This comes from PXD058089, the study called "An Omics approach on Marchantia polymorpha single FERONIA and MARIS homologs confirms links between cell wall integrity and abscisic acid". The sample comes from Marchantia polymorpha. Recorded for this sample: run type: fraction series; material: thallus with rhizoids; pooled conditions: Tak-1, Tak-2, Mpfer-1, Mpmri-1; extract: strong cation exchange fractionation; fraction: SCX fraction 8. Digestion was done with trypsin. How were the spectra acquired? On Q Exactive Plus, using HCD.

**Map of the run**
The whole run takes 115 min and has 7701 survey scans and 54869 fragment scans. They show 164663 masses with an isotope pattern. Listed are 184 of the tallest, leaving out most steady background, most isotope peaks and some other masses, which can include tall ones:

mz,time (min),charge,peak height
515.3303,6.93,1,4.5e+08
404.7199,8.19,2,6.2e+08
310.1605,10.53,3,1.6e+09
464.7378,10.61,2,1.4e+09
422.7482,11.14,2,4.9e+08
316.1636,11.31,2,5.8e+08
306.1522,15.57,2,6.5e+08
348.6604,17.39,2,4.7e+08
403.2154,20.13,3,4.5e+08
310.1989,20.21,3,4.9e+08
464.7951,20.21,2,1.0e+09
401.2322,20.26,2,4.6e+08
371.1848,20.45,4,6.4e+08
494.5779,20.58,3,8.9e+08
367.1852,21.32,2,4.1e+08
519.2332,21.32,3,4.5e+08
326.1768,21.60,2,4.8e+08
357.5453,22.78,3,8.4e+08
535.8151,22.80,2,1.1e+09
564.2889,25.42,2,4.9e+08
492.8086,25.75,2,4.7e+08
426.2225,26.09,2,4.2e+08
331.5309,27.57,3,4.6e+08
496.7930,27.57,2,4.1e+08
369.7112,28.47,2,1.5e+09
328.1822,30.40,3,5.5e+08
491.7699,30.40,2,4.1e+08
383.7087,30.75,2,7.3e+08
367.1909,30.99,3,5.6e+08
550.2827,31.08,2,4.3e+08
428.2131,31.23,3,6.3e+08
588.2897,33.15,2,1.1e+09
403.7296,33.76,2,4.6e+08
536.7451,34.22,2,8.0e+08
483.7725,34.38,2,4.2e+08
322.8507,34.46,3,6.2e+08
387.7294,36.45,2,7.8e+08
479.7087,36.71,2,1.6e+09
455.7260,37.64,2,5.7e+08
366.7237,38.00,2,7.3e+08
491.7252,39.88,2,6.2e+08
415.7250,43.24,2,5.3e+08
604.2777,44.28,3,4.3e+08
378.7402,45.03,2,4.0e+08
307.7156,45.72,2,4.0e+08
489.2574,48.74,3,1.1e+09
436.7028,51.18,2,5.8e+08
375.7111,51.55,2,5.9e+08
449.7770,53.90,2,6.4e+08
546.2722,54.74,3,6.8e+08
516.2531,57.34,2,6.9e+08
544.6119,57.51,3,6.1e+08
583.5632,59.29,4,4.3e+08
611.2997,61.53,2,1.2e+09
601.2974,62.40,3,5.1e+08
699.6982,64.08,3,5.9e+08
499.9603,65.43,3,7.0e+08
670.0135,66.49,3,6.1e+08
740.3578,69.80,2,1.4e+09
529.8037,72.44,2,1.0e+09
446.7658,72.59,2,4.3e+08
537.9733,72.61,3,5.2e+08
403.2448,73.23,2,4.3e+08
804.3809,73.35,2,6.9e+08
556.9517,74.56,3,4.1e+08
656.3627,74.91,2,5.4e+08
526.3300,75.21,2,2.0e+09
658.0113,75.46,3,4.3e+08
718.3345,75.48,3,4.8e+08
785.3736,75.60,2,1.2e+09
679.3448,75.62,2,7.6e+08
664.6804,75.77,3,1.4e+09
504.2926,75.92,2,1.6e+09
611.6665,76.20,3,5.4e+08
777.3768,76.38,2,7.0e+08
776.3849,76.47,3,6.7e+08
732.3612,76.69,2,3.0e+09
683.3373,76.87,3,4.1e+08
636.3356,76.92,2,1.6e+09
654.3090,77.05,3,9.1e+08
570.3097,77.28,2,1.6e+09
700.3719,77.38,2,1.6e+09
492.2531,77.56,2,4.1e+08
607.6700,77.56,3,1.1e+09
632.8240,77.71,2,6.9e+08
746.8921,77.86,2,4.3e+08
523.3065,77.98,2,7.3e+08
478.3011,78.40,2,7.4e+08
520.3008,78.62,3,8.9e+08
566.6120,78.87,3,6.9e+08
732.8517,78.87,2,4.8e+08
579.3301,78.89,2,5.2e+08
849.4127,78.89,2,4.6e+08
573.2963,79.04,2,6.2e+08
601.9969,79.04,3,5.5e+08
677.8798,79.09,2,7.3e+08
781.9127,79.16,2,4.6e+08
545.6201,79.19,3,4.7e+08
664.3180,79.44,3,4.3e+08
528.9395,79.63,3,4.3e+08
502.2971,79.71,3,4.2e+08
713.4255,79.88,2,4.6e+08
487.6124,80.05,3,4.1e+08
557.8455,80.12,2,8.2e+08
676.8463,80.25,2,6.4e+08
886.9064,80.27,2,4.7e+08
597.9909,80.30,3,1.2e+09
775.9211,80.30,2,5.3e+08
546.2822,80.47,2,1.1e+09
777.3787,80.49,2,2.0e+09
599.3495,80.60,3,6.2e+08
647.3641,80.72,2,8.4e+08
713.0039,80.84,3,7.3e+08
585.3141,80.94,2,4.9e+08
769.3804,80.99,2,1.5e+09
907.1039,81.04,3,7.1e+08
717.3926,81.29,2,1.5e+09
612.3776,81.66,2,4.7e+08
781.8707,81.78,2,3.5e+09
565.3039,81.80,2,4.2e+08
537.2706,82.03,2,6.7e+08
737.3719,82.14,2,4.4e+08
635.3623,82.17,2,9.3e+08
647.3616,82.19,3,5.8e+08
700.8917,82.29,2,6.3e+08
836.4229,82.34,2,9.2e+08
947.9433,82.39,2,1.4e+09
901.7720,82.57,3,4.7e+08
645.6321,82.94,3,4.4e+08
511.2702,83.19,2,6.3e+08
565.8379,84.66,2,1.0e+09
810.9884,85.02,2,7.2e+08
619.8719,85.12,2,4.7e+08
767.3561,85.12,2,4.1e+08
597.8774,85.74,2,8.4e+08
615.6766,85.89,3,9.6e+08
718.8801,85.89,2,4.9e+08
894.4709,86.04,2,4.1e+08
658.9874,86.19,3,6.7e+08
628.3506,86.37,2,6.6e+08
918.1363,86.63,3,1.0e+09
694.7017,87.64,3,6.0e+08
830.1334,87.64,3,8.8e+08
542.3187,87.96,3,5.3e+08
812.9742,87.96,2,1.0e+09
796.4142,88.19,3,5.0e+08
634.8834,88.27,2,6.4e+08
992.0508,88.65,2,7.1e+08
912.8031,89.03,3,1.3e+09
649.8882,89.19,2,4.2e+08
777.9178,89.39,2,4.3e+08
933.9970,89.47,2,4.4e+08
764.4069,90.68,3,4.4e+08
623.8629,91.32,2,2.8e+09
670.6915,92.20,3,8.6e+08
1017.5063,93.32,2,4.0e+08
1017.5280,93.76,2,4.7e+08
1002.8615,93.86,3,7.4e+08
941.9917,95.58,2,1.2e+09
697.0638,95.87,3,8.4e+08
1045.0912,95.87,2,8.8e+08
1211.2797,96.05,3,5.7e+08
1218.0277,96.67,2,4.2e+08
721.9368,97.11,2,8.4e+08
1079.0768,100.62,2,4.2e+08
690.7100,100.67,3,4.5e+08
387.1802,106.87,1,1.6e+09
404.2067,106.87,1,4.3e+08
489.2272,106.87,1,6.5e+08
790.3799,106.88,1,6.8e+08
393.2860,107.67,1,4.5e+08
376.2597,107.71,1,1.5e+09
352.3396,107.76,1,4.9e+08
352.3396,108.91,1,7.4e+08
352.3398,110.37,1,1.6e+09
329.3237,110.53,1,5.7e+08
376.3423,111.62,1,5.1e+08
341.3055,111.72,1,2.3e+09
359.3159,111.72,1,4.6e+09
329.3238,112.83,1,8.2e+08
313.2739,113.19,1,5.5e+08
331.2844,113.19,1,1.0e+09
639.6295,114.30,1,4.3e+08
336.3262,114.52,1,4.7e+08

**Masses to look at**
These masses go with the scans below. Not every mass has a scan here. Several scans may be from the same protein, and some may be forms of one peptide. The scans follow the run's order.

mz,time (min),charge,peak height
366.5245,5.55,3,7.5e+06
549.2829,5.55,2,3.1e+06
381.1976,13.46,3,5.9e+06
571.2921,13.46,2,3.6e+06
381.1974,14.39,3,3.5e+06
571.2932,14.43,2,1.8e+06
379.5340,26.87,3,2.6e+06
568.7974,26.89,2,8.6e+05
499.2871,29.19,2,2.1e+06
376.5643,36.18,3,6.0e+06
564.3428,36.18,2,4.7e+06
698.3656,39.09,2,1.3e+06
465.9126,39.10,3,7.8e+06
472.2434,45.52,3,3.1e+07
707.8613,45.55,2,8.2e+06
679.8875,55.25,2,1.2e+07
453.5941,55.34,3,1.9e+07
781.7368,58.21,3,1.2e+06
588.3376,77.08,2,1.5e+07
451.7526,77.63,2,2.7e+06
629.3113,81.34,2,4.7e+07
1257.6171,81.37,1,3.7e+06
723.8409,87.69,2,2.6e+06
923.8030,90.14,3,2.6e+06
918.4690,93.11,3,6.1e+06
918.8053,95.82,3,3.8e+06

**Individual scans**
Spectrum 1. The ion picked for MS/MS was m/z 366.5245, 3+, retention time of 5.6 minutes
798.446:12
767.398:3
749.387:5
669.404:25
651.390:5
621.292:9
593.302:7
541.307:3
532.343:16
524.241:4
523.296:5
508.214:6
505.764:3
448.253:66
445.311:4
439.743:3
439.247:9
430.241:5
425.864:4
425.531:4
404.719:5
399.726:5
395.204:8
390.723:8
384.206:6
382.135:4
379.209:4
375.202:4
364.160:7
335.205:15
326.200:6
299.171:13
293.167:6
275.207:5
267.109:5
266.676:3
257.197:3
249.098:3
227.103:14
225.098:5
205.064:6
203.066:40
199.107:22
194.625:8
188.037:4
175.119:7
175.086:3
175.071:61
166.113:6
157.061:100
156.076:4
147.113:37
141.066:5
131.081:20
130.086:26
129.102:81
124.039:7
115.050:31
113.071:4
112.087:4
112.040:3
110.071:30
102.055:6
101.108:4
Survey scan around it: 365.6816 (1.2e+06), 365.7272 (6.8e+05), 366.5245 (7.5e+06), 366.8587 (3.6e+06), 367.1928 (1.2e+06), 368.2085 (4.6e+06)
Labelled peaks: 147.113 (y(1)), 275.207 (y(2)), 445.311 (y(4)), 532.343 (y(5)), 266.676 (y(5)++), 669.404 (y(6)), 335.205 (y(6)++), 798.446 (y(7)), 399.726 (y(7)++), 448.253 (y(8)++), 299.171 (y(8)+++), 505.764 (y(9)++), 203.066 (b(2)), 129.102 (y(1)-H2O), 130.086 (y(1)-NH3), 257.197 (y(2)-H2O), 651.390 (y(6)-H2O), 326.200 (y(6)-H2O++), 390.723 (y(7)-H2O++), 439.247 (y(8)-H2O++), 439.743 (y(8)-NH3++), 175.071 (a(2)), 199.107 (PE-CO internal), 225.098 (HS internal), 227.103 (PE internal), 249.098 (EH-H2O internal), 267.109 (EH internal), 364.160 (PEH internal), 395.204 (HSGL internal), 508.214 (PEHSG internal), 101.108 (imm. K), 102.055 (imm. E), 110.071 (imm. H)
Candidates:
1. SDPEHSGLKK: very strong, 99%

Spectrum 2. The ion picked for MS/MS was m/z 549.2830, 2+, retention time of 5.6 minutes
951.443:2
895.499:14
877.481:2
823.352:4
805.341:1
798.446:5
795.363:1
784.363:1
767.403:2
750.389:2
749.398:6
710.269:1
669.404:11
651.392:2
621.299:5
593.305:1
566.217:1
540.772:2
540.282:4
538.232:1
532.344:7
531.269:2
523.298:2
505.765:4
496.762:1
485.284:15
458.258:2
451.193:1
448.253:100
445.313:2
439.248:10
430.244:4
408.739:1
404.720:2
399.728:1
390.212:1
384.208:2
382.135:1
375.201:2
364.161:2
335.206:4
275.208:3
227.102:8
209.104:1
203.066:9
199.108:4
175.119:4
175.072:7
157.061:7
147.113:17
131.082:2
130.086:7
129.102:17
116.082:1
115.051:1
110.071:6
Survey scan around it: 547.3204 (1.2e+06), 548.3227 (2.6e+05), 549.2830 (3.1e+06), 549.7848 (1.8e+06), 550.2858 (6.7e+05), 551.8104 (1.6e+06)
The same neutral mass as scan 1, in a different charge state and at about the same time. Recurring here: that scan's y(4), y(5), y(6), y(6)++, y(7), y(7)++, y(8)++ and y(9)++.
Labelled peaks: 147.113 (y(1)), 275.208 (y(2)), 445.313 (y(4)), 532.344 (y(5)), 669.404 (y(6)), 335.206 (y(6)++), 798.446 (y(7)), 399.728 (y(7)++), 895.499 (y(8)), 448.253 (y(8)++), 505.765 (y(9)++), 203.066 (b(2)), 566.217 (b(5)), 710.269 (b(7)), 823.352 (b(8)), 129.102 (y(1)-H2O), 130.086 (y(1)-NH3), 651.392 (y(6)-H2O), 877.481 (y(8)-H2O), 439.248 (y(8)-H2O++), 496.762 (y(9)-H2O++), 805.341 (b(8)-H2O), 175.072 (a(2)), 795.363 (a(8)), 540.282 (precursor-H2O++), 540.772 (precursor-NH3++), 199.108 (PE-CO internal), 227.102 (PE internal), 364.161 (PEH internal), 451.193 (PEHS internal), 621.299 (PEHSGL internal), 110.071 (imm. H)
Candidates:
1. SDPEHSGLKK: very strong, 99%

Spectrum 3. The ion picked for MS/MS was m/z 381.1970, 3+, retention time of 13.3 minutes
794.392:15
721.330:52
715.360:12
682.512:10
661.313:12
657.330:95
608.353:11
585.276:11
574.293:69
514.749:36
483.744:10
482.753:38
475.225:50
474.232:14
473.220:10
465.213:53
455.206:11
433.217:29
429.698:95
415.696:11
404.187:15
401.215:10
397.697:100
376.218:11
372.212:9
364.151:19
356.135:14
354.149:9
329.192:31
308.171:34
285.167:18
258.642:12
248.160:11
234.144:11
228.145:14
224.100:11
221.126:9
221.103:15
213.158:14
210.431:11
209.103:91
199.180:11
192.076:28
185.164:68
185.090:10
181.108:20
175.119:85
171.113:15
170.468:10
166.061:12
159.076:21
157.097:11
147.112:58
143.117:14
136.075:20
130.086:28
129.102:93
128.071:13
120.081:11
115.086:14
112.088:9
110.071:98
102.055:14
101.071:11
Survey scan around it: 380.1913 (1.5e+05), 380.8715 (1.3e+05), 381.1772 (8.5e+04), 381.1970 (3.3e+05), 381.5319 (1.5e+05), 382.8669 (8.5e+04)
Labelled peaks: 175.119 (y(1)), 404.187 (y(3)), 475.225 (y(4)), 574.293 (y(5)), 721.330 (y(6)), 429.698 (y(7)++), 465.213 (y(8)++), 514.749 (y(9)++), 213.158 (b(2)), 657.330 (y(6)-CH4SO), 794.392 (y(7)-CH4SO), 397.697 (y(7)-CH4SO++), 433.217 (y(8)-CH4SO++), 482.753 (y(9)-CH4SO++), 185.164 (a(2)), 308.171 (VAH internal), 455.206 (VAHM(+15.99) internal), 110.071 (imm. H), 112.088 (imm. R-NH3)
Candidates:
1. IVAHM(+15.99)VANDR: very strong, 99%

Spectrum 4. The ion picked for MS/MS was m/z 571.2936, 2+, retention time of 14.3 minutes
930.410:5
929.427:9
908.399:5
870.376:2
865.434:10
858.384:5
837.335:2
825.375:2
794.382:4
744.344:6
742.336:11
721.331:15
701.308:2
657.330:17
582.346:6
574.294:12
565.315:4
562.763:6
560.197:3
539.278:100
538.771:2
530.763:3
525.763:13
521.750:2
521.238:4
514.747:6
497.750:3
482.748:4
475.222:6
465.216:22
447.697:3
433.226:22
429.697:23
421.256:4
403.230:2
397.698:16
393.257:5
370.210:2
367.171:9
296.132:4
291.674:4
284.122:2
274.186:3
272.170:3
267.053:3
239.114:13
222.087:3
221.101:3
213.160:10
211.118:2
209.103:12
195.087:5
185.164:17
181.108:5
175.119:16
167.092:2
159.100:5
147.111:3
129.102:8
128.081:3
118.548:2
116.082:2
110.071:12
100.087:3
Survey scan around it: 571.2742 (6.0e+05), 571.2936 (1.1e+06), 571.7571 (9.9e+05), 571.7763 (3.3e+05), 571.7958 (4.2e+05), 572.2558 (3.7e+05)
Same neutral mass as scan 3, in a different charge state. The peaks in common include that scan's b(2), y(1), y(4), y(5), y(6), y(7)++, y(8)++ and y(9)++.
Labelled peaks: 175.119 (y(1)), 475.222 (y(4)), 574.294 (y(5)), 721.331 (y(6)), 858.384 (y(7)), 429.697 (y(7)++), 929.427 (y(8)), 465.216 (y(8)++), 514.747 (y(9)++), 213.160 (b(2)), 421.256 (b(4)), 657.330 (y(6)-CH4SO), 397.698 (y(7)-CH4SO++), 482.748 (y(9)-CH4SO++), 185.164 (a(2)), 110.071 (imm. H)
Candidates:
1. IVAHM(+15.99)VANDR: very strong, 99%

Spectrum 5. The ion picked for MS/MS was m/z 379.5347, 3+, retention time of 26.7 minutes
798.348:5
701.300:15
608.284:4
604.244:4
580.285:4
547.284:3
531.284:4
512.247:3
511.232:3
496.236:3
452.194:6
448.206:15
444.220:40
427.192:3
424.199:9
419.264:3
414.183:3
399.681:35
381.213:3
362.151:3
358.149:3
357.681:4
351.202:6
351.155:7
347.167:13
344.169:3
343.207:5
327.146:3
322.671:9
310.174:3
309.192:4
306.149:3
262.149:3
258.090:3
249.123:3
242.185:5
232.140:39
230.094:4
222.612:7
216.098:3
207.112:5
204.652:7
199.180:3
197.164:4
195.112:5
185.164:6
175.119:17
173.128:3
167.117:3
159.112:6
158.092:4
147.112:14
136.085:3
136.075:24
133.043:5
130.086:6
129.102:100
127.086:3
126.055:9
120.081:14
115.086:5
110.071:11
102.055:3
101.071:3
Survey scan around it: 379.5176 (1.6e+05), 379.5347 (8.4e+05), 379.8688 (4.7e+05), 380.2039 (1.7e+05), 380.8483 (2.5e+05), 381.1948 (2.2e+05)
Labelled peaks: 175.119 (y(1)), 232.140 (y(2)), 347.167 (y(3)), 444.220 (y(4)), 222.612 (y(4)++), 604.244 (y(5)), 701.300 (y(6)), 351.155 (y(6)++), 798.348 (y(7)), 399.681 (y(7)++), 448.206 (y(8)++), 512.247 (y(9)++), 242.185 (b(2)), 158.092 (y(1)-NH3), 427.192 (y(4)-NH3), 419.264 (b(4)-NH3), 452.194 (PPPC(+57.02) internal), 133.043 (imm. C(cam))
Candidates:
1. IKPPPC(+57.02)PN(+0.98)GR: very strong, 99%

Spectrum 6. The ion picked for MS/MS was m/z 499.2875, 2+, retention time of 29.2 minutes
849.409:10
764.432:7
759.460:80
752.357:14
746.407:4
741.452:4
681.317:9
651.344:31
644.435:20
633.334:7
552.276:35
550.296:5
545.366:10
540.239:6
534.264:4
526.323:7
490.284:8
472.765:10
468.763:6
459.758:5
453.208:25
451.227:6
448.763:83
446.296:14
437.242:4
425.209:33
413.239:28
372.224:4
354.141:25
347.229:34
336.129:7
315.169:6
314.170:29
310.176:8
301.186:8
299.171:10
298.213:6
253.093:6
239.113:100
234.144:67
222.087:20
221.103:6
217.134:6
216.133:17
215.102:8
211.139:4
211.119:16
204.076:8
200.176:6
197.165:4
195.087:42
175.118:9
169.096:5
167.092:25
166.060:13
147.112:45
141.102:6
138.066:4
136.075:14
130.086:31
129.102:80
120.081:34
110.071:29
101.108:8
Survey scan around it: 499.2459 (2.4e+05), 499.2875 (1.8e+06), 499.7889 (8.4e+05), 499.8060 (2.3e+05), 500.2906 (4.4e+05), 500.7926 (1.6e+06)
Labelled peaks: 147.112 (y(1)), 234.144 (y(2)), 347.229 (y(3)), 446.296 (y(4)), 545.366 (y(5)), 644.435 (y(6)), 759.460 (y(7)), 448.763 (y(8)++), 239.113 (b(2)), 354.141 (b(3)), 453.208 (b(4)), 552.276 (b(5)), 651.344 (b(6)), 764.432 (b(7)), 129.102 (y(1)-H2O), 130.086 (y(1)-NH3), 216.133 (y(2)-H2O), 741.452 (y(7)-H2O), 221.103 (b(2)-H2O), 336.129 (b(3)-H2O), 534.264 (b(5)-H2O), 633.334 (b(6)-H2O), 211.119 (a(2)), 490.284 (precursor-H2O++), 215.102 (DV internal), 253.093 (HD internal), 298.213 (VVV internal), 314.170 (DVV internal), 413.239 (DVVV internal), 451.227 (HDVV internal), 101.108 (imm. K), 110.071 (imm. H)
Candidates:
1. THDVVVLSK: very strong, 99%

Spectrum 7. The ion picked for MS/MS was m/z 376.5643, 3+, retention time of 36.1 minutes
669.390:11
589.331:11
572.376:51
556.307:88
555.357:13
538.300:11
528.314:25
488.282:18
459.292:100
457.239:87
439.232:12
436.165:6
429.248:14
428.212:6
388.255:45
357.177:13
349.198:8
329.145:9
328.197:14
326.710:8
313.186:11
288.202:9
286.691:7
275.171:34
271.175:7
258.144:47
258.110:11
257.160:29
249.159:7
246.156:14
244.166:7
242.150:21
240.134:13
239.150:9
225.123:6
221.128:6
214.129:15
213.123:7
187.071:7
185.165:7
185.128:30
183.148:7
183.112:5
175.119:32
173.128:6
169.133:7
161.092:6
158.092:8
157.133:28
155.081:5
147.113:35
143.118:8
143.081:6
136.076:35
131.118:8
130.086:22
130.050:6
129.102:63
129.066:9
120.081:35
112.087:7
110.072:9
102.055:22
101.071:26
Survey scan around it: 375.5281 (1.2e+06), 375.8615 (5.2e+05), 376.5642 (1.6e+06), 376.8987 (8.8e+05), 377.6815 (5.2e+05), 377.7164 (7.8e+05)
Labelled peaks: 147.113 (y(1)), 275.171 (y(2)), 388.255 (y(3)), 459.292 (y(4)), 572.376 (y(5)), 286.691 (y(5)++), 271.175 (b(3)), 328.197 (b(4)), 457.239 (b(5)), 556.307 (b(6)), 669.390 (b(7)), 129.102 (y(1)-H2O), 130.086 (y(1)-NH3), 257.160 (y(2)-H2O), 258.144 (y(2)-NH3), 183.112 (b(2)-NH3), 439.232 (b(5)-H2O), 538.300 (b(6)-H2O), 429.248 (a(5)), 528.314 (a(6)), 129.066 (AG internal), 143.081 (AA internal), 157.133 (LA-CO internal), 185.128 (LA internal), 187.071 (GE internal), 242.150 (LQ internal), 258.110 (AGE internal), 313.186 (ALQ internal), 329.145 (AAGE internal), 357.177 (AGEV internal), 101.071 (imm. Q), 102.055 (imm. E)
Candidates:
1. KAAGEVLALQK: very strong, 99%

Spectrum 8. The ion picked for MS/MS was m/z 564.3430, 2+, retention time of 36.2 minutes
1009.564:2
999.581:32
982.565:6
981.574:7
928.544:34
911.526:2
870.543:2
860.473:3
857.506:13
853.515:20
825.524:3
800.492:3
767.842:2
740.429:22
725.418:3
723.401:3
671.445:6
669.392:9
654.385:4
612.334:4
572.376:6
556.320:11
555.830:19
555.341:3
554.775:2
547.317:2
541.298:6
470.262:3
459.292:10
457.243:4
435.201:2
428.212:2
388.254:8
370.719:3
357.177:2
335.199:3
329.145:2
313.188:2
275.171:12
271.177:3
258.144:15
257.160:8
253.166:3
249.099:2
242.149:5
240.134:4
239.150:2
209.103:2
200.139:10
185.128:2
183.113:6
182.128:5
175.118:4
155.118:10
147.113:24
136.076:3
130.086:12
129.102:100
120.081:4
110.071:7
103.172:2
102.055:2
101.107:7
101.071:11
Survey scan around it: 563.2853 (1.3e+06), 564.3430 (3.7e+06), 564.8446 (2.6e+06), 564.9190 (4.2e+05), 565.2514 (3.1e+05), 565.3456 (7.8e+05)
Same neutral mass as scan 7, in a different charge state and at about the same time. The peaks in common include that scan's b(3), b(5), b(7), y(1), y(2), y(3), y(4) and y(5).
Labelled peaks: 147.113 (y(1)), 275.171 (y(2)), 388.254 (y(3)), 459.292 (y(4)), 572.376 (y(5)), 671.445 (y(6)), 800.492 (y(7)), 857.506 (y(8)), 928.544 (y(9)), 999.581 (y(10)), 200.139 (b(2)), 271.177 (b(3)), 457.243 (b(5)), 669.392 (b(7)), 335.199 (b(7)++), 740.429 (b(8)), 370.719 (b(8)++), 853.515 (b(9)), 981.574 (b(10)), 129.102 (y(1)-H2O), 130.086 (y(1)-NH3), 257.160 (y(2)-H2O), 258.144 (y(2)-NH3), 911.526 (y(9)-NH3), 982.565 (y(10)-NH3), 182.128 (b(2)-H2O), 183.113 (b(2)-NH3), 253.166 (b(3)-H2O), 723.401 (b(8)-NH3), 101.107 (a(1)), 825.524 (a(9)), 555.341 (precursor-H2O++), 555.830 (precursor-NH3++), 185.128 (LA internal), 242.149 (LQ internal), 313.188 (ALQ internal), 329.145 (AAGE internal), 357.177 (AGEV internal), 101.071 (imm. Q), 102.055 (imm. E)
Candidates:
1. KAAGEVLALQK: very strong, 99%

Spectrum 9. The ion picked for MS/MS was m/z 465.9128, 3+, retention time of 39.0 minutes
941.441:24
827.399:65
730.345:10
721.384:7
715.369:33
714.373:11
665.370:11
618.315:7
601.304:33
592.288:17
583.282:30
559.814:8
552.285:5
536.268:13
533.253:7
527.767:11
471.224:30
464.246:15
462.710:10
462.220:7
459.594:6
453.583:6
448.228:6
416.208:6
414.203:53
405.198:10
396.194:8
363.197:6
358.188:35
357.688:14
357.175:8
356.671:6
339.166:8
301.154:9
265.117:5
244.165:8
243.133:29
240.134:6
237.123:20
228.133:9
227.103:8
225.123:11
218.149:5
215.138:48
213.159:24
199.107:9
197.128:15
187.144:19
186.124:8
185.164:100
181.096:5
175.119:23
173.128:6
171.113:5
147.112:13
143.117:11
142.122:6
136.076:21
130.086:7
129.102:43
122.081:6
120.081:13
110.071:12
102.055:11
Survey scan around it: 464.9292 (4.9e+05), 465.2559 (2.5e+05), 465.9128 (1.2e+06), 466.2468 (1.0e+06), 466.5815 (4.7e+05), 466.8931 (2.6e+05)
Labelled peaks: 175.119 (y(1)), 363.197 (y(3)), 464.246 (y(4)), 601.304 (y(5)), 301.154 (y(5)++), 730.345 (y(6)), 827.399 (y(7)), 414.203 (y(7)++), 941.441 (y(8)), 471.224 (y(8)++), 527.767 (y(9)++), 592.288 (y(10)++), 213.159 (b(2)), 356.671 (y(6)-H2O++), 405.198 (y(7)-H2O++), 462.220 (y(8)-H2O++), 462.710 (y(8)-NH3++), 583.282 (y(10)-H2O++), 185.164 (a(2)), 199.107 (PE-CO internal), 215.138 (IE-CO internal), 225.123 (IE-H2O internal), 227.103 (PE internal), 228.133 (IN internal), 243.133 (IE internal), 339.166 (EIN-H2O internal), 357.175 (EIN internal), 102.055 (imm. E), 110.071 (imm. H)
Candidates:
1. VIEINPEHTTSR: very strong, 99%

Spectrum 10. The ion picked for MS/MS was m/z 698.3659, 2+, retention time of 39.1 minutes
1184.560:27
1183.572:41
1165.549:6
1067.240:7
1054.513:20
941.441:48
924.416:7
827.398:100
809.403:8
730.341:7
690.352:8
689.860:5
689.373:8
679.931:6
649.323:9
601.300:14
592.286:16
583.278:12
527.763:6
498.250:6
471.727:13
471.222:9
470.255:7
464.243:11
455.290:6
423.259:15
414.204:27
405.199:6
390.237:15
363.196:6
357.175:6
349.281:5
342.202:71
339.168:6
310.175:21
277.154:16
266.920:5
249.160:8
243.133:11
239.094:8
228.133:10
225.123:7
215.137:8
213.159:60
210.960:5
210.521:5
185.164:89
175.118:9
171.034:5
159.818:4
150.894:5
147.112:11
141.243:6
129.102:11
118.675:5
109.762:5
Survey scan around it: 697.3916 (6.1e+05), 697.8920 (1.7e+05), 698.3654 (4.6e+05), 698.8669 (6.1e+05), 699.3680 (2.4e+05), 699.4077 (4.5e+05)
Same neutral mass as scan 9, in a different charge state and at about the same time. Shared peaks include that scan's y(5), y(6), y(7), y(7)++, y(8), y(8)++, y(9)++ and y(10)++.
Labelled peaks: 175.118 (y(1)), 363.196 (y(3)), 464.243 (y(4)), 601.300 (y(5)), 730.341 (y(6)), 827.398 (y(7)), 414.204 (y(7)++), 941.441 (y(8)), 471.222 (y(8)++), 1054.513 (y(9)), 527.763 (y(9)++), 1183.572 (y(10)), 592.286 (y(10)++), 213.159 (b(2)), 342.202 (b(3)), 455.290 (b(4)), 405.199 (y(7)-H2O++), 924.416 (y(8)-NH3), 1165.549 (y(10)-H2O), 583.278 (y(10)-H2O++), 185.164 (a(2)), 689.860 (precursor-NH3++), 215.137 (IE-CO internal), 225.123 (IE-H2O internal), 228.133 (IN internal), 243.133 (IE internal), 357.175 (EIN internal), 470.255 (IEIN internal)
Candidates:
1. VIEINPEHTTSR: very strong, 99%

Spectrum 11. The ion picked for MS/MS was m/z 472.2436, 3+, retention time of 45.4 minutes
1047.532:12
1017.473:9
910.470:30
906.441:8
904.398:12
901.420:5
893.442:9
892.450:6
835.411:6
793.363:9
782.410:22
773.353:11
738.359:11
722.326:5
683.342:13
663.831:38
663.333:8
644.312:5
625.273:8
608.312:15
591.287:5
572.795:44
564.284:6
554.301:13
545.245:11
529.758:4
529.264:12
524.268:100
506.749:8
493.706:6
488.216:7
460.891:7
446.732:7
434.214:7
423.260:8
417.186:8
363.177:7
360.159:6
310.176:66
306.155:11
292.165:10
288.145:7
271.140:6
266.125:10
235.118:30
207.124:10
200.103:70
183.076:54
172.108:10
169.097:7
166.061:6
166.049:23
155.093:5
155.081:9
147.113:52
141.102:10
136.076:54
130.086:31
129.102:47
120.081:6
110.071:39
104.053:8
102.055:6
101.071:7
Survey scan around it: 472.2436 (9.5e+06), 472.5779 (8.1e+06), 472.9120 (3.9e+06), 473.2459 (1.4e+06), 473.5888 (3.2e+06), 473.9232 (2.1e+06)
Labelled peaks: 147.113 (y(1)), 310.176 (y(2)), 423.260 (y(3)), 554.301 (y(4)), 683.342 (y(5)), 782.410 (y(6)), 910.470 (y(7)), 1047.532 (y(8)), 524.268 (y(8)++), 572.795 (y(9)++), 608.312 (y(10)++), 200.103 (b(2)), 271.140 (b(3)), 129.102 (y(1)-H2O), 130.086 (y(1)-NH3), 292.165 (y(2)-H2O), 893.442 (y(7)-NH3), 446.732 (y(7)-H2O++), 564.284 (y(9)-NH3++), 663.333 (y(11)-H2O++), 663.831 (y(11)-NH3++), 183.076 (b(2)-NH3), 172.108 (a(2)), 141.102 (AP-CO internal), 169.097 (AP internal), 207.124 (PH-CO internal), 235.118 (PH internal), 266.125 (HQ internal), 306.155 (APH internal), 360.159 (VEM internal), 363.177 (PHQ internal), 434.214 (QAPH internal), 488.216 (QVEM internal), 591.287 (PHQVE internal), 722.326 (PHQVEM internal), 101.071 (imm. Q), 102.055 (imm. E), 104.053 (imm. M), 110.071 (imm. H), 136.076 (imm. Y)
Candidates:
1. AQAPHQVEMIYK: very strong, 99%

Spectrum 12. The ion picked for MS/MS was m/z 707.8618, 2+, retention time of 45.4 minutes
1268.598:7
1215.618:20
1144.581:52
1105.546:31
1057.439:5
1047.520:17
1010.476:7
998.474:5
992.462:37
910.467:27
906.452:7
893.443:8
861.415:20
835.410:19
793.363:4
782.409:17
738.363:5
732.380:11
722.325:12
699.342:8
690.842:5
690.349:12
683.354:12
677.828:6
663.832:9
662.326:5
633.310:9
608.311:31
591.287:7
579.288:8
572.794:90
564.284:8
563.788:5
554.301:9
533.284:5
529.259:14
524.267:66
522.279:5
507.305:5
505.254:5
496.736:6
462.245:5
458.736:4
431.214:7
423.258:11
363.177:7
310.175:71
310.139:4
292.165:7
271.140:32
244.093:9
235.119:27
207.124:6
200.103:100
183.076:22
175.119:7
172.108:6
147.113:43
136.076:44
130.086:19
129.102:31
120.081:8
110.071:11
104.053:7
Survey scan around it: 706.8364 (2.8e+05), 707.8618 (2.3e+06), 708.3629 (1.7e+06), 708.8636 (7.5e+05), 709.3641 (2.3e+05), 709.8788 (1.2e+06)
Same neutral mass as scan 11, at another charge and at about the same time. The peaks in common include that scan's y(3), y(4), y(6), y(7), y(8), y(8)++, y(9)++ and y(10)++.
Labelled peaks: 147.113 (y(1)), 310.175 (y(2)), 423.258 (y(3)), 554.301 (y(4)), 782.409 (y(6)), 910.467 (y(7)), 1047.520 (y(8)), 524.267 (y(8)++), 1144.581 (y(9)), 572.794 (y(9)++), 1215.618 (y(10)), 608.311 (y(10)++), 200.103 (b(2)), 271.140 (b(3)), 505.254 (b(5)), 633.310 (b(6)), 732.380 (b(7)), 861.415 (b(8)), 431.214 (b(8)++), 992.462 (b(9)), 496.736 (b(9)++), 1105.546 (b(10)), 1268.598 (b(11)), 129.102 (y(1)-H2O), 130.086 (y(1)-NH3), 292.165 (y(2)-H2O), 893.443 (y(7)-NH3), 563.788 (y(9)-H2O++), 564.284 (y(9)-NH3++), 663.832 (y(11)-NH3++), 183.076 (b(2)-NH3), 172.108 (a(2)), 699.342 (precursor-NH3++), 207.124 (PH-CO internal), 235.119 (PH internal), 363.177 (PHQ internal), 462.245 (PHQV internal), 591.287 (PHQVE internal), 722.325 (PHQVEM internal), 104.053 (imm. M), 110.071 (imm. H), 136.076 (imm. Y)
Candidates:
1. AQAPHQVEMIYK: very strong, 99%

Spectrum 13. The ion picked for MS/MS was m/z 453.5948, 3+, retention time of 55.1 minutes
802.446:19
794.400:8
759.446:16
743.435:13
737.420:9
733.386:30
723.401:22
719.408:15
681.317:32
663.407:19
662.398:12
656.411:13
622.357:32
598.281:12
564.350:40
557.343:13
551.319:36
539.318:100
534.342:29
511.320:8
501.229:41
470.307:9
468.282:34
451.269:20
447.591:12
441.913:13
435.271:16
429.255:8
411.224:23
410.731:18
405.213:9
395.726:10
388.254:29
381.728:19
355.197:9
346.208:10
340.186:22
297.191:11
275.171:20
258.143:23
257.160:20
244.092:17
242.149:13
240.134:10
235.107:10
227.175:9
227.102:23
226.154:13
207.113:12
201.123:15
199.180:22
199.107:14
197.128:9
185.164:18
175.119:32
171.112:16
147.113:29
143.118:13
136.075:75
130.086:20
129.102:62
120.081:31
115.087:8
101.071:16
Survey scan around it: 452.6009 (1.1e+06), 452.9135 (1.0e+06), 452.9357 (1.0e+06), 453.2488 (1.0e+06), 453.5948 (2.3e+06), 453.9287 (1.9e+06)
Labelled peaks: 147.113 (y(1)), 275.171 (y(2)), 388.254 (y(3)), 551.319 (y(4)), 622.357 (y(5)), 723.401 (y(6)), 410.731 (y(7)++), 226.154 (b(2)), 355.197 (b(3)), 468.282 (b(4)), 539.318 (b(5)), 737.420 (b(7)), 129.102 (y(1)-H2O), 130.086 (y(1)-NH3), 257.160 (y(2)-H2O), 258.143 (y(2)-NH3), 802.446 (y(7)-H2O), 719.408 (b(7)-H2O), 395.726 (b(8)-H2O++), 511.320 (a(5)), 447.591 (precursor-H2O+++), 340.186 (PEL internal), 405.213 (YLQ internal), 411.224 (PELA internal), 101.071 (imm. Q), 136.075 (imm. Y)
Candidates:
1. KPELAPTAYLQK: very strong, 99%

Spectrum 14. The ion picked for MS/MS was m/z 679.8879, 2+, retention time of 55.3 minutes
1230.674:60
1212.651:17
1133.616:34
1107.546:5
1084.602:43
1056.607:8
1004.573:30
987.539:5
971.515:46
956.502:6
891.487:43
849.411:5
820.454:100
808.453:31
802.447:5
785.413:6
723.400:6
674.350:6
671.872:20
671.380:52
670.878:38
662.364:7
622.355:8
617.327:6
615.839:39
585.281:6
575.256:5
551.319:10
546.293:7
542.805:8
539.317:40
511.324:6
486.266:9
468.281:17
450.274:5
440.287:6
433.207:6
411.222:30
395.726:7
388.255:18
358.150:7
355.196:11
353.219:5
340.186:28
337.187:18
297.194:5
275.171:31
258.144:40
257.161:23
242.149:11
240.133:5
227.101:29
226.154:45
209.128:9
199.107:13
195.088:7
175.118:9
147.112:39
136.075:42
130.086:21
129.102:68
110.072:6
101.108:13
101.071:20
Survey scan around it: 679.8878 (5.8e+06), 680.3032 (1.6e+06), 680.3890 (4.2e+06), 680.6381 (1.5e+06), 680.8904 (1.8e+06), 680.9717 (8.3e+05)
The same neutral mass as scan 13, at another charge and at about the same time. The peaks in common include that scan's b(4), b(5), y(1), y(2), y(3), y(4), y(5) and y(6).
Labelled peaks: 147.112 (y(1)), 275.171 (y(2)), 388.255 (y(3)), 551.319 (y(4)), 622.355 (y(5)), 723.400 (y(6)), 820.454 (y(7)), 891.487 (y(8)), 1004.573 (y(9)), 1133.616 (y(10)), 1230.674 (y(11)), 615.839 (y(11)++), 226.154 (b(2)), 355.196 (b(3)), 468.281 (b(4)), 539.317 (b(5)), 808.453 (b(8)), 971.515 (b(9)), 486.266 (b(9)++), 1084.602 (b(10)), 542.805 (b(10)++), 1212.651 (b(11)), 129.102 (y(1)-H2O), 130.086 (y(1)-NH3), 257.161 (y(2)-H2O), 258.144 (y(2)-NH3), 802.447 (y(7)-H2O), 209.128 (b(2)-NH3), 337.187 (b(3)-H2O), 450.274 (b(4)-H2O), 395.726 (b(8)-H2O++), 101.108 (a(1)), 440.287 (a(4)), 511.324 (a(5)), 1056.607 (a(10)), 670.878 (precursor-H2O++), 199.107 (PT internal), 227.101 (PE internal), 242.149 (LQ internal), 340.186 (PEL internal), 411.222 (PELA internal), 433.207 (PTAY internal), 546.293 (PTAYL internal), 674.350 (PTAYLQ internal), 101.071 (imm. Q), 136.075 (imm. Y), 671.380 (precursor-H2O++ 13C)
Candidates:
1. KPELAPTAYLQK: very strong, 99%

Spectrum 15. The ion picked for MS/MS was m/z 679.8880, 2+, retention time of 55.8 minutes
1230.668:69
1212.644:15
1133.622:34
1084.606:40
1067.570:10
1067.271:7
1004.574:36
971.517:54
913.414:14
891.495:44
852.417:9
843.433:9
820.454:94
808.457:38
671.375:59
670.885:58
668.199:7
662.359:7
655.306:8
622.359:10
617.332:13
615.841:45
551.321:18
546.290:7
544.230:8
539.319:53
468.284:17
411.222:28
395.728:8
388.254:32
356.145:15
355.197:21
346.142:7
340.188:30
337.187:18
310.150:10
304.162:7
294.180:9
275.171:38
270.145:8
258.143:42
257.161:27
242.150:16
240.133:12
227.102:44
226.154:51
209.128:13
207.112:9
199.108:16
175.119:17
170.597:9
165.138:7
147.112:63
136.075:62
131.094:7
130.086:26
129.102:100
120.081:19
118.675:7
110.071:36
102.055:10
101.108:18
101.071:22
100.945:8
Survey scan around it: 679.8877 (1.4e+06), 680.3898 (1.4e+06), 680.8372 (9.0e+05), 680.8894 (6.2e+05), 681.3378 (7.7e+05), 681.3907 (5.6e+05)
The same precursor as scan 14. Recurring here: scan 14's y(4), y(5), y(7), y(8), y(9), y(10), y(11) and y(11)++.
Labelled peaks: 147.112 (y(1)), 275.171 (y(2)), 388.254 (y(3)), 551.321 (y(4)), 622.359 (y(5)), 820.454 (y(7)), 891.495 (y(8)), 1004.574 (y(9)), 1133.622 (y(10)), 1230.668 (y(11)), 615.841 (y(11)++), 226.154 (b(2)), 355.197 (b(3)), 468.284 (b(4)), 539.319 (b(5)), 808.457 (b(8)), 971.517 (b(9)), 1084.606 (b(10)), 129.102 (y(1)-H2O), 130.086 (y(1)-NH3), 257.161 (y(2)-H2O), 258.143 (y(2)-NH3), 209.128 (b(2)-NH3), 337.187 (b(3)-H2O), 395.728 (b(8)-H2O++), 1067.570 (b(10)-NH3), 101.108 (a(1)), 670.885 (precursor-H2O++), 671.375 (precursor-NH3++), 199.108 (PT internal), 227.102 (PE internal), 242.150 (LQ internal), 270.145 (APT internal), 340.188 (PEL internal), 411.222 (PELA internal), 546.290 (PTAYL internal), 101.071 (imm. Q), 102.055 (imm. E), 136.075 (imm. Y)
Candidates:
1. KPELAPTAYLQK: very strong, 99%

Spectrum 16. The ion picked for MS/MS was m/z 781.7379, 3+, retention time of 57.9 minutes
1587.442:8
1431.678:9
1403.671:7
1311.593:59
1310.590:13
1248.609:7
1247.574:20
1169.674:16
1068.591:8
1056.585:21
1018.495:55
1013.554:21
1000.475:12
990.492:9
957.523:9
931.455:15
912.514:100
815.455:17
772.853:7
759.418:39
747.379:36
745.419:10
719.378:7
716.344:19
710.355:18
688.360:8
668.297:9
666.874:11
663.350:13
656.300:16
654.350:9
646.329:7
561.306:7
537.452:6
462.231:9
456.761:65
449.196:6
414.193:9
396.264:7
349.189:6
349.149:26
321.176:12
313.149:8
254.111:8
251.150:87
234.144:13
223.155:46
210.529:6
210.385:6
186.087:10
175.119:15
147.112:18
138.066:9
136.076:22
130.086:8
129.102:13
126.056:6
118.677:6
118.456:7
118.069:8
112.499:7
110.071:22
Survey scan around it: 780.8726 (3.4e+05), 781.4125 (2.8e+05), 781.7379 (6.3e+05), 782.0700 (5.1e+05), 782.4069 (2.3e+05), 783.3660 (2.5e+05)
Labelled peaks: 147.112 (y(1)), 234.144 (y(2)), 321.176 (y(3)), 815.455 (y(8)), 912.514 (y(9)), 456.761 (y(9)++), 1013.554 (y(10)), 663.350 (y(13)++), 646.329 (b(6)), 747.379 (b(7)), 931.455 (b(9)), 1018.495 (b(10)), 1431.678 (b(14)), 716.344 (b(14)++), 129.102 (y(1)-H2O), 130.086 (y(1)-NH3), 654.350 (y(13)-H2O++), 1000.475 (b(10)-H2O), 719.378 (a(7)), 990.492 (a(10)), 313.149 (PSQ internal), 414.193 (PSQT internal)
Candidates:
1. RFPASSTPSSPSQTPPVNAISSK: strong, 90%

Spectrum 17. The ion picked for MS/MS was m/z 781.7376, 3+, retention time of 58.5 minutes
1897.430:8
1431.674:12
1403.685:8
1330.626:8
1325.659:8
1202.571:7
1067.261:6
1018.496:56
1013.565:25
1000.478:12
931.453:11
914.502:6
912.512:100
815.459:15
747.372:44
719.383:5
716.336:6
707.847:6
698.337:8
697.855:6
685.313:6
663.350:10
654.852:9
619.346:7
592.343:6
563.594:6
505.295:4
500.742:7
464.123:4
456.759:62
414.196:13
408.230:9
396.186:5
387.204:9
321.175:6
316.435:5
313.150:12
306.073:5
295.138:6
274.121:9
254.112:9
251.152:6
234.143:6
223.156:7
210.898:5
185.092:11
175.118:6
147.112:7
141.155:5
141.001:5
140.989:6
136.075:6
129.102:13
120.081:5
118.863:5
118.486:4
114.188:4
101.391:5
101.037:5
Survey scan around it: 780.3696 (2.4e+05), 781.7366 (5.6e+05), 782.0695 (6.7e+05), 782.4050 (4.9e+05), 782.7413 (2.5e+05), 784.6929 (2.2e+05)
The same precursor as scan 16. Recurring here: that scan's y(1), y(2), y(3), y(8), y(9), y(9)++, y(10) and y(13)++.
Labelled peaks: 147.112 (y(1)), 234.143 (y(2)), 321.175 (y(3)), 505.295 (y(5)), 619.346 (y(6)), 815.459 (y(8)), 408.230 (y(8)++), 912.512 (y(9)), 456.759 (y(9)++), 1013.565 (y(10)), 663.350 (y(13)++), 747.372 (b(7)), 931.453 (b(9)), 1018.496 (b(10)), 1202.571 (b(12)), 1330.626 (b(13)), 1431.674 (b(14)), 716.336 (b(14)++), 129.102 (y(1)-H2O), 654.852 (y(13)-NH3++), 697.855 (y(14)-H2O++), 414.196 (b(8)-NH3++), 1000.478 (b(10)-H2O), 500.742 (b(10)-H2O++), 719.383 (a(7)), 1403.685 (a(14)), 185.092 (PS internal), 295.138 (PSQ-H2O internal), 313.150 (PSQ internal), 592.343 (PPVNAI internal), 120.081 (imm. F)
Candidates:
1. RFPASSTPSSPSQTPPVNAISSK: very strong, 99%

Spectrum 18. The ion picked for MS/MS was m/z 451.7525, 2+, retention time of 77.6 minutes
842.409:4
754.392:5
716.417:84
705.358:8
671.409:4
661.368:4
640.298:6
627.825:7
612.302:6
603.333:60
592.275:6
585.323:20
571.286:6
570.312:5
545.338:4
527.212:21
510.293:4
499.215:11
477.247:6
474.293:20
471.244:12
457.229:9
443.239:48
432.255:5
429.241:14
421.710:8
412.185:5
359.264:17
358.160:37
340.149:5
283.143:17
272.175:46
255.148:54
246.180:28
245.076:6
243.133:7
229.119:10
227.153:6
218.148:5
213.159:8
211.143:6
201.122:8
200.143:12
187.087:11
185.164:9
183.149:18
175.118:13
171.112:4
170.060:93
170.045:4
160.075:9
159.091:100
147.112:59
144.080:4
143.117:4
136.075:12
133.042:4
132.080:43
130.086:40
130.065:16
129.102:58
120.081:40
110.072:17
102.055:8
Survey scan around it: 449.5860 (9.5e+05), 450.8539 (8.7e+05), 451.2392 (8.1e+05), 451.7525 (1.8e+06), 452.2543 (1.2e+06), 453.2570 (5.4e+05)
Labelled peaks: 147.112 (y(1)), 246.180 (y(2)), 359.264 (y(3)), 474.293 (y(4)), 603.333 (y(5)), 716.417 (y(6)), 129.102 (y(1)-H2O), 130.086 (y(1)-NH3), 585.323 (y(5)-H2O), 272.175 (a(2)), 443.239 (precursor-NH3++), 185.164 (LV-CO internal), 201.122 (DL-CO internal), 213.159 (LV internal), 229.119 (DL internal), 243.133 (LE internal), 245.076 (ED internal), 340.149 (LED-H2O internal), 358.160 (LED internal), 457.229 (EDLV internal), 471.244 (LEDL internal), 102.055 (imm. E), 159.091 (imm. W)
Candidates:
1. WLEDLVK: very strong, 99%

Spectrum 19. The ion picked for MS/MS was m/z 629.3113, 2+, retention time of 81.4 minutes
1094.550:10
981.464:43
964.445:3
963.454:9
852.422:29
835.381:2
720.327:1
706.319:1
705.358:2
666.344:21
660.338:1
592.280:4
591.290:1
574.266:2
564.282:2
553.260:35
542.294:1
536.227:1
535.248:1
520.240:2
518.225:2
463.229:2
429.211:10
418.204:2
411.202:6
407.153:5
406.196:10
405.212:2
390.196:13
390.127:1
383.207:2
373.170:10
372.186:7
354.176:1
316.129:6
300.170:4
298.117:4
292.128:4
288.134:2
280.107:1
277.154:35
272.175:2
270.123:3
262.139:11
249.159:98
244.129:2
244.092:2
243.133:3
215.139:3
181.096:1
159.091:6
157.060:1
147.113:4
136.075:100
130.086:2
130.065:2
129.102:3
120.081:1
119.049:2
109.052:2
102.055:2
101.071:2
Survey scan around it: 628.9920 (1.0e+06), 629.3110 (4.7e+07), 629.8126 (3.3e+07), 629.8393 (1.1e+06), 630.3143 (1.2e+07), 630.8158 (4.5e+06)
Labelled peaks: 147.113 (y(1)), 262.139 (y(2)), 390.196 (y(3)), 553.260 (y(4)), 666.344 (y(5)), 852.422 (y(6)), 981.464 (y(7)), 1094.550 (y(8)), 277.154 (b(2)), 406.196 (b(3)), 592.280 (b(4)), 705.358 (b(5)), 129.102 (y(1)-H2O), 130.086 (y(1)-NH3), 244.129 (y(2)-H2O), 372.186 (y(3)-H2O), 373.170 (y(3)-NH3), 535.248 (y(4)-H2O), 418.204 (y(6)-NH3++), 963.454 (y(7)-H2O), 964.445 (y(7)-NH3), 574.266 (b(4)-H2O), 249.159 (a(2)), 564.282 (a(4)), 215.139 (LE-CO internal), 243.133 (LE internal), 244.092 (QD internal), 272.175 (WL-CO internal), 288.134 (EW-CO internal), 292.128 (YQ internal), 298.117 (EW-H2O internal), 300.170 (WL internal), 316.129 (EW internal), 405.212 (LYQ internal), 407.153 (YQD internal), 411.202 (LEW-H2O internal), 429.211 (LEW internal), 463.229 (WLY internal), 520.240 (LYQD internal), 542.294 (LEWL internal), 591.290 (WLYQ internal), 101.071 (imm. Q), 102.055 (imm. E), 136.075 (imm. Y), 159.091 (imm. W)
Candidates:
1. YLEWLYQDK: very strong, 99%

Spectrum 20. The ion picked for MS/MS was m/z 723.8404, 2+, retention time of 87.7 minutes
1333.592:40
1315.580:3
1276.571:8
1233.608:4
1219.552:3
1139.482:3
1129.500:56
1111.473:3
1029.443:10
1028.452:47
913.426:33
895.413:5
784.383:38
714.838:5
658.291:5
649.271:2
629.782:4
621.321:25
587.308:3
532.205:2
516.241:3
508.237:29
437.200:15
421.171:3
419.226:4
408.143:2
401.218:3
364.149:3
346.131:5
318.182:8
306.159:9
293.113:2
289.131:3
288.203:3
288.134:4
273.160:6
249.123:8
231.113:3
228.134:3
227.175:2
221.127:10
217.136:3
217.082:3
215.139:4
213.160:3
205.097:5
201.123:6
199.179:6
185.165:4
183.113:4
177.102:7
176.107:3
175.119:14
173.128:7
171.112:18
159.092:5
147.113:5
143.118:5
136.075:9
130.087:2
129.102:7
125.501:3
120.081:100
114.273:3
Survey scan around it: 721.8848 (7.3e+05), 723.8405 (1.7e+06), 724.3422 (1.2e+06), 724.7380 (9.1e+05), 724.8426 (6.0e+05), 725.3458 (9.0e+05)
Labelled peaks: 175.119 (y(1)), 306.159 (y(2)), 437.200 (y(3)), 508.237 (y(4)), 621.321 (y(5)), 784.383 (y(6)), 913.426 (y(7)), 1028.452 (y(8)), 1129.500 (y(9)), 1276.571 (y(10)), 1333.592 (y(11)), 171.112 (b(2)), 318.182 (b(3)), 419.226 (b(4)), 289.131 (y(2)-NH3), 895.413 (y(7)-H2O), 629.782 (y(10)-H2O++), 1315.580 (y(11)-H2O), 658.291 (y(11)-H2O++), 401.218 (b(4)-H2O), 516.241 (b(5)-H2O), 143.118 (a(2)), 714.838 (precursor-H2O++), 177.102 (GF-CO internal), 205.097 (GF internal), 217.082 (TD internal), 221.127 (FT-CO internal), 231.113 (FT-H2O internal), 249.123 (FT internal), 293.113 (EY internal), 364.149 (FTD internal), 408.143 (DEY internal), 421.171 (GFTD internal), 120.081 (imm. F), 136.075 (imm. Y)
Candidates:
1. IGFTDEYLAMMR: very strong, 99%

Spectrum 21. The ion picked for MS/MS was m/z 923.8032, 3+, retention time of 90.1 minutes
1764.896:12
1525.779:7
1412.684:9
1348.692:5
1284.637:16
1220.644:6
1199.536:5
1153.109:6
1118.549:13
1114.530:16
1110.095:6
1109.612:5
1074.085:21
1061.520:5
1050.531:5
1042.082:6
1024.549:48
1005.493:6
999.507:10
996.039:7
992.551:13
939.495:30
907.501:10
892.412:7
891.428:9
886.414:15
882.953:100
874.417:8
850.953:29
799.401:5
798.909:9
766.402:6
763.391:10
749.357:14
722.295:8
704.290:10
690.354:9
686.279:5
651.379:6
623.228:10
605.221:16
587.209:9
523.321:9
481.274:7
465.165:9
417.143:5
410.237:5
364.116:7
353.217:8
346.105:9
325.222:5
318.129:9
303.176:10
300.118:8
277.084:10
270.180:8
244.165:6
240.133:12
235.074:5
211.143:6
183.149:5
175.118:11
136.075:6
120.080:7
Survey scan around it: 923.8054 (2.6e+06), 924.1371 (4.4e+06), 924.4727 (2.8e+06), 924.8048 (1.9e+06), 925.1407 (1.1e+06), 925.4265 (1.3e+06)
Labelled peaks: 175.118 (y(1)), 303.176 (y(3)), 749.357 (y(7)), 886.414 (y(8)), 999.507 (y(9)), 1114.530 (y(10)), 1284.637 (y(12)), 1412.684 (y(13)), 1525.779 (y(14)), 763.391 (y(14)++), 798.909 (y(15)++), 1764.896 (y(17)), 882.953 (y(17)++), 939.495 (y(18)++), 996.039 (y(19)++), 1024.549 (y(20)++), 1074.085 (y(21)++), 1109.612 (y(22)++), 1153.109 (y(23)++), 318.129 (b(3)), 465.165 (b(4)), 623.228 (b(6)), 722.295 (b(7)), 892.412 (b(9)), 1005.493 (b(10)), 1050.531 (y(10)-CH4SO), 1348.692 (y(13)-CH4SO), 850.953 (y(17)-CH4SO++), 907.501 (y(18)-CH4SO++), 992.551 (y(20)-CH4SO++), 1042.082 (y(21)-CH4SO++), 300.118 (b(3)-H2O), 605.221 (b(6)-H2O), 704.290 (b(7)-H2O), 183.149 (LP-CO internal), 211.143 (LP internal), 235.074 (M(+15.99)S internal), 240.133 (PAA internal), 270.180 (VGL internal), 277.084 (EM(+15.99) internal), 346.105 (SEM(+15.99)-H2O internal), 353.217 (LPAA internal), 364.116 (SEM(+15.99) internal), 481.274 (PAALQ internal)
Candidates:
1. TSEM(+15.99)SAVGLLPAALQGIDIHGM(+15.99)LEGAR: very strong, 99%

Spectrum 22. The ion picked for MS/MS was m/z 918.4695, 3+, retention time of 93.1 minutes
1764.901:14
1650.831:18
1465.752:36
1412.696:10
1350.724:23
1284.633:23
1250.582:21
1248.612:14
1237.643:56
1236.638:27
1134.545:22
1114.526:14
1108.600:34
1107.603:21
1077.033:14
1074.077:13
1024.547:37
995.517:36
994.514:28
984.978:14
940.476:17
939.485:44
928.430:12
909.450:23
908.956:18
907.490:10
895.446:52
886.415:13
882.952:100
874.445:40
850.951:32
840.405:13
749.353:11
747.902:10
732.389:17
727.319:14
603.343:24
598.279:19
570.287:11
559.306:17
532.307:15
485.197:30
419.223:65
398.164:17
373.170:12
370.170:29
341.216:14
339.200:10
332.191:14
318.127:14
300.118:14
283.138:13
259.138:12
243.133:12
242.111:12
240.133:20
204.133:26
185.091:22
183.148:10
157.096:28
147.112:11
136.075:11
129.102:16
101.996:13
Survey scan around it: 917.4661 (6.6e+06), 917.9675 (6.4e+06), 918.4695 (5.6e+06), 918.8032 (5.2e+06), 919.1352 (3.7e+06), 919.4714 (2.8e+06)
Against scan 21, the neutral mass is about 16.00 Da lighter. The peaks in common include scan 21's y(10), y(12), y(13), y(17), y(17)++, y(18)++, y(20)++ and y(21)++.
Labelled peaks: 749.353 (y(7)), 886.415 (y(8)), 1114.526 (y(10)), 1284.633 (y(12)), 1412.696 (y(13)), 1764.901 (y(17)), 882.952 (y(17)++), 939.485 (y(18)++), 1024.547 (y(20)++), 1074.077 (y(21)++), 318.127 (b(3)), 1650.831 (y(16)-NH3), 850.951 (y(17)-CH4SO++), 874.445 (y(17)-NH3++), 907.490 (y(18)-CH4SO++), 300.118 (b(3)-H2O), 994.514 (b(20)-NH3++), 240.133 (PAA internal), 341.216 (AVGL internal)
Candidates:
1. TSEMSAVGLLPAALQGIDIHGM(+15.99)LEGAR: strong, 90%
Probable co-eluting peptide: SPGQDIELVYEAISQGK (2+, m/z 917.47): 147.112 (y(1)), 185.091 (b(2)), 204.133 (y(2)), 242.111 (b(3)), 332.191 (y(3)), 370.170 (b(4)), 419.223 (y(4)), 485.197 (b(5)), 532.307 (y(5)), 598.279 (b(6)), 603.343 (y(6)), 727.319 (b(7)), 732.389 (y(7)), 840.405 (b(8)), 895.446 (y(8)), 1107.603 (y(10)), 1236.638 (y(11))

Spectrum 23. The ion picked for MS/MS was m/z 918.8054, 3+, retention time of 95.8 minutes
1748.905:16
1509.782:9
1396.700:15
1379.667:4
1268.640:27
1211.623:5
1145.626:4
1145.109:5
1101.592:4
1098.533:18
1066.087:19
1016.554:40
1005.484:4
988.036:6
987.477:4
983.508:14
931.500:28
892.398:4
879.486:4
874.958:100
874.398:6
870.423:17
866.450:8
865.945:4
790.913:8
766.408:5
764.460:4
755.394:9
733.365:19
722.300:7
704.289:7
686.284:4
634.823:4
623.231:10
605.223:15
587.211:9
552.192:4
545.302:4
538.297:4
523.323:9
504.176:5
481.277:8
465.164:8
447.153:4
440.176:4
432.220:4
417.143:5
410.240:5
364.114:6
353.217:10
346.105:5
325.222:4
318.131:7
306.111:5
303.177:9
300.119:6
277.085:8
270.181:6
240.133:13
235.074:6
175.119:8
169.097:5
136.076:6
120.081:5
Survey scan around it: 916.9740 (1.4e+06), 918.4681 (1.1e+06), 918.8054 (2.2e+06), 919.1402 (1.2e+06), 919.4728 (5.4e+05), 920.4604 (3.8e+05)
Labelled peaks: 175.119 (y(1)), 303.177 (y(3)), 432.220 (y(4)), 545.302 (y(5)), 733.365 (y(7)), 870.423 (y(8)), 983.508 (y(9)), 1098.533 (y(10)), 1211.623 (y(11)), 1268.640 (y(12)), 634.823 (y(12)++), 1396.700 (y(13)), 1509.782 (y(14)), 755.394 (y(14)++), 790.913 (y(15)++), 1748.905 (y(17)), 874.958 (y(17)++), 931.500 (y(18)++), 988.036 (y(19)++), 1016.554 (y(20)++), 1066.087 (y(21)++), 318.131 (b(3)), 465.164 (b(4)), 552.192 (b(5)), 623.231 (b(6)), 722.300 (b(7)), 892.398 (b(9)), 1005.484 (b(10)), 1379.667 (y(13)-NH3), 865.945 (y(17)-H2O++), 866.450 (y(17)-NH3++), 300.119 (b(3)-H2O), 447.153 (b(4)-H2O), 605.223 (b(6)-H2O), 704.289 (b(7)-H2O), 874.398 (b(9)-H2O), 987.477 (b(10)-H2O), 169.097 (PA internal), 235.074 (M(+15.99)S internal), 240.133 (PAA internal), 270.181 (VGL internal), 277.085 (EM(+15.99) internal), 306.111 (M(+15.99)SA internal), 346.105 (SEM(+15.99)-H2O internal), 353.217 (LPAA internal), 364.114 (SEM(+15.99) internal), 481.277 (PAALQ internal), 538.297 (PAALQG internal)
Candidates:
1. TSEM(+15.99)SAVGLLPAALQGIDIHGMLEGAR picked at isotope +1: very strong, 99%

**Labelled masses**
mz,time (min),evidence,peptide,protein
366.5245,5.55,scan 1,SDPEHSGLKK,J domain-containing protein (A0A679DXU7)
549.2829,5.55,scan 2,SDPEHSGLKK,J domain-containing protein (A0A679DXU7)
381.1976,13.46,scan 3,IVAHM(+15.99)VANDR,Glucose-6-phosphate isomerase (A0AAF6BWJ8)
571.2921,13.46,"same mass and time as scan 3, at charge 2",IVAHM(+15.99)VANDR,Glucose-6-phosphate isomerase (A0AAF6BWJ8)
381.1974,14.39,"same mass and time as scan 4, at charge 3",IVAHM(+15.99)VANDR,Glucose-6-phosphate isomerase (A0AAF6BWJ8)
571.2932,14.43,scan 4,IVAHM(+15.99)VANDR,Glucose-6-phosphate isomerase (A0AAF6BWJ8)
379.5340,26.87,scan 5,IKPPPC(+57.02)PN(+0.98)GR,Glucose-6-phosphate isomerase (A0AAF6BWJ8)
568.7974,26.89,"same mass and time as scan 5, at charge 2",IKPPPC(+57.02)PN(+0.98)GR,Glucose-6-phosphate isomerase (A0AAF6BWJ8)
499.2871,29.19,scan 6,THDVVVLSK,Uncharacterized protein (A0A176WPB7)
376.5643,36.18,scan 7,KAAGEVLALQK,Glucose-6-phosphate isomerase (A0AAF6BWJ8)
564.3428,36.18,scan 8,KAAGEVLALQK,Glucose-6-phosphate isomerase (A0AAF6BWJ8)
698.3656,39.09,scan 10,VIEINPEHTTSR,J domain-containing protein (A0A679DXU7)
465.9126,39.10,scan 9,VIEINPEHTTSR,J domain-containing protein (A0A679DXU7)
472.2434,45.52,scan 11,AQAPHQVEMIYK,Glucose-6-phosphate isomerase (A0AAF6BWJ8)
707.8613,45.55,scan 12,AQAPHQVEMIYK,Glucose-6-phosphate isomerase (A0AAF6BWJ8)
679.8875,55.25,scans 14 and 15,KPELAPTAYLQK,Glucose-6-phosphate isomerase (A0AAF6BWJ8)
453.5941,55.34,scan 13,KPELAPTAYLQK,Glucose-6-phosphate isomerase (A0AAF6BWJ8)
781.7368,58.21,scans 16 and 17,RFPASSTPSSPSQTPPVNAISSK,Glucose-6-phosphate isomerase (A0AAF6BWJ8)
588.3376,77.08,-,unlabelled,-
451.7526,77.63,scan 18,WLEDLVK,Uncharacterized protein (A0A176WPB7)
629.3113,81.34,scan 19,YLEWLYQDK,Glucose-6-phosphate isomerase (A0AAF6BWJ8)
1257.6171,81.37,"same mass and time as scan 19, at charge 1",YLEWLYQDK,Glucose-6-phosphate isomerase (A0AAF6BWJ8)
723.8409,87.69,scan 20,IGFTDEYLAMMR,Glucose-6-phosphate isomerase (A0AAF6BWJ8)
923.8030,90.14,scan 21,TSEM(+15.99)SAVGLLPAALQGIDIHGM(+15.99)LEGAR,Glucose-6-phosphate isomerase (A0AAF6BWJ8)
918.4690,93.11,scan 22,TSEMSAVGLLPAALQGIDIHGM(+15.99)LEGAR,Glucose-6-phosphate isomerase (A0AAF6BWJ8)
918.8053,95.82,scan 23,TSEM(+15.99)SAVGLLPAALQGIDIHGMLEGAR picked at isotope +1,Glucose-6-phosphate isomerase (A0AAF6BWJ8)

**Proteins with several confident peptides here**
- Scans 1, 2, 9 and 10: 2 peptides of J domain-containing protein (Mp_zg00390, A0A679DXU7). These scans cover residues 137-148 and 254-263 of its 488 residues.
- Scans 3, 4, 5, 7, 8, 11, 12, 13, 14, 15, 16, 17, 19, 20, 21, 22 and 23: 9 peptides of Glucose-6-phosphate isomerase (Mp_7g05790, A0AAF6BWJ8). These scans cover residues 57-79, 107-115, 126-137, 171-182, 203-212, 338-364, 556-566 and 593-614 of its 662 residues.
- Scans 6 and 18: 2 peptides of Uncharacterized protein (AXG93_4735s1000, A0A176WPB7). These scans cover residues 437-443 and 446-454 of its 727 residues.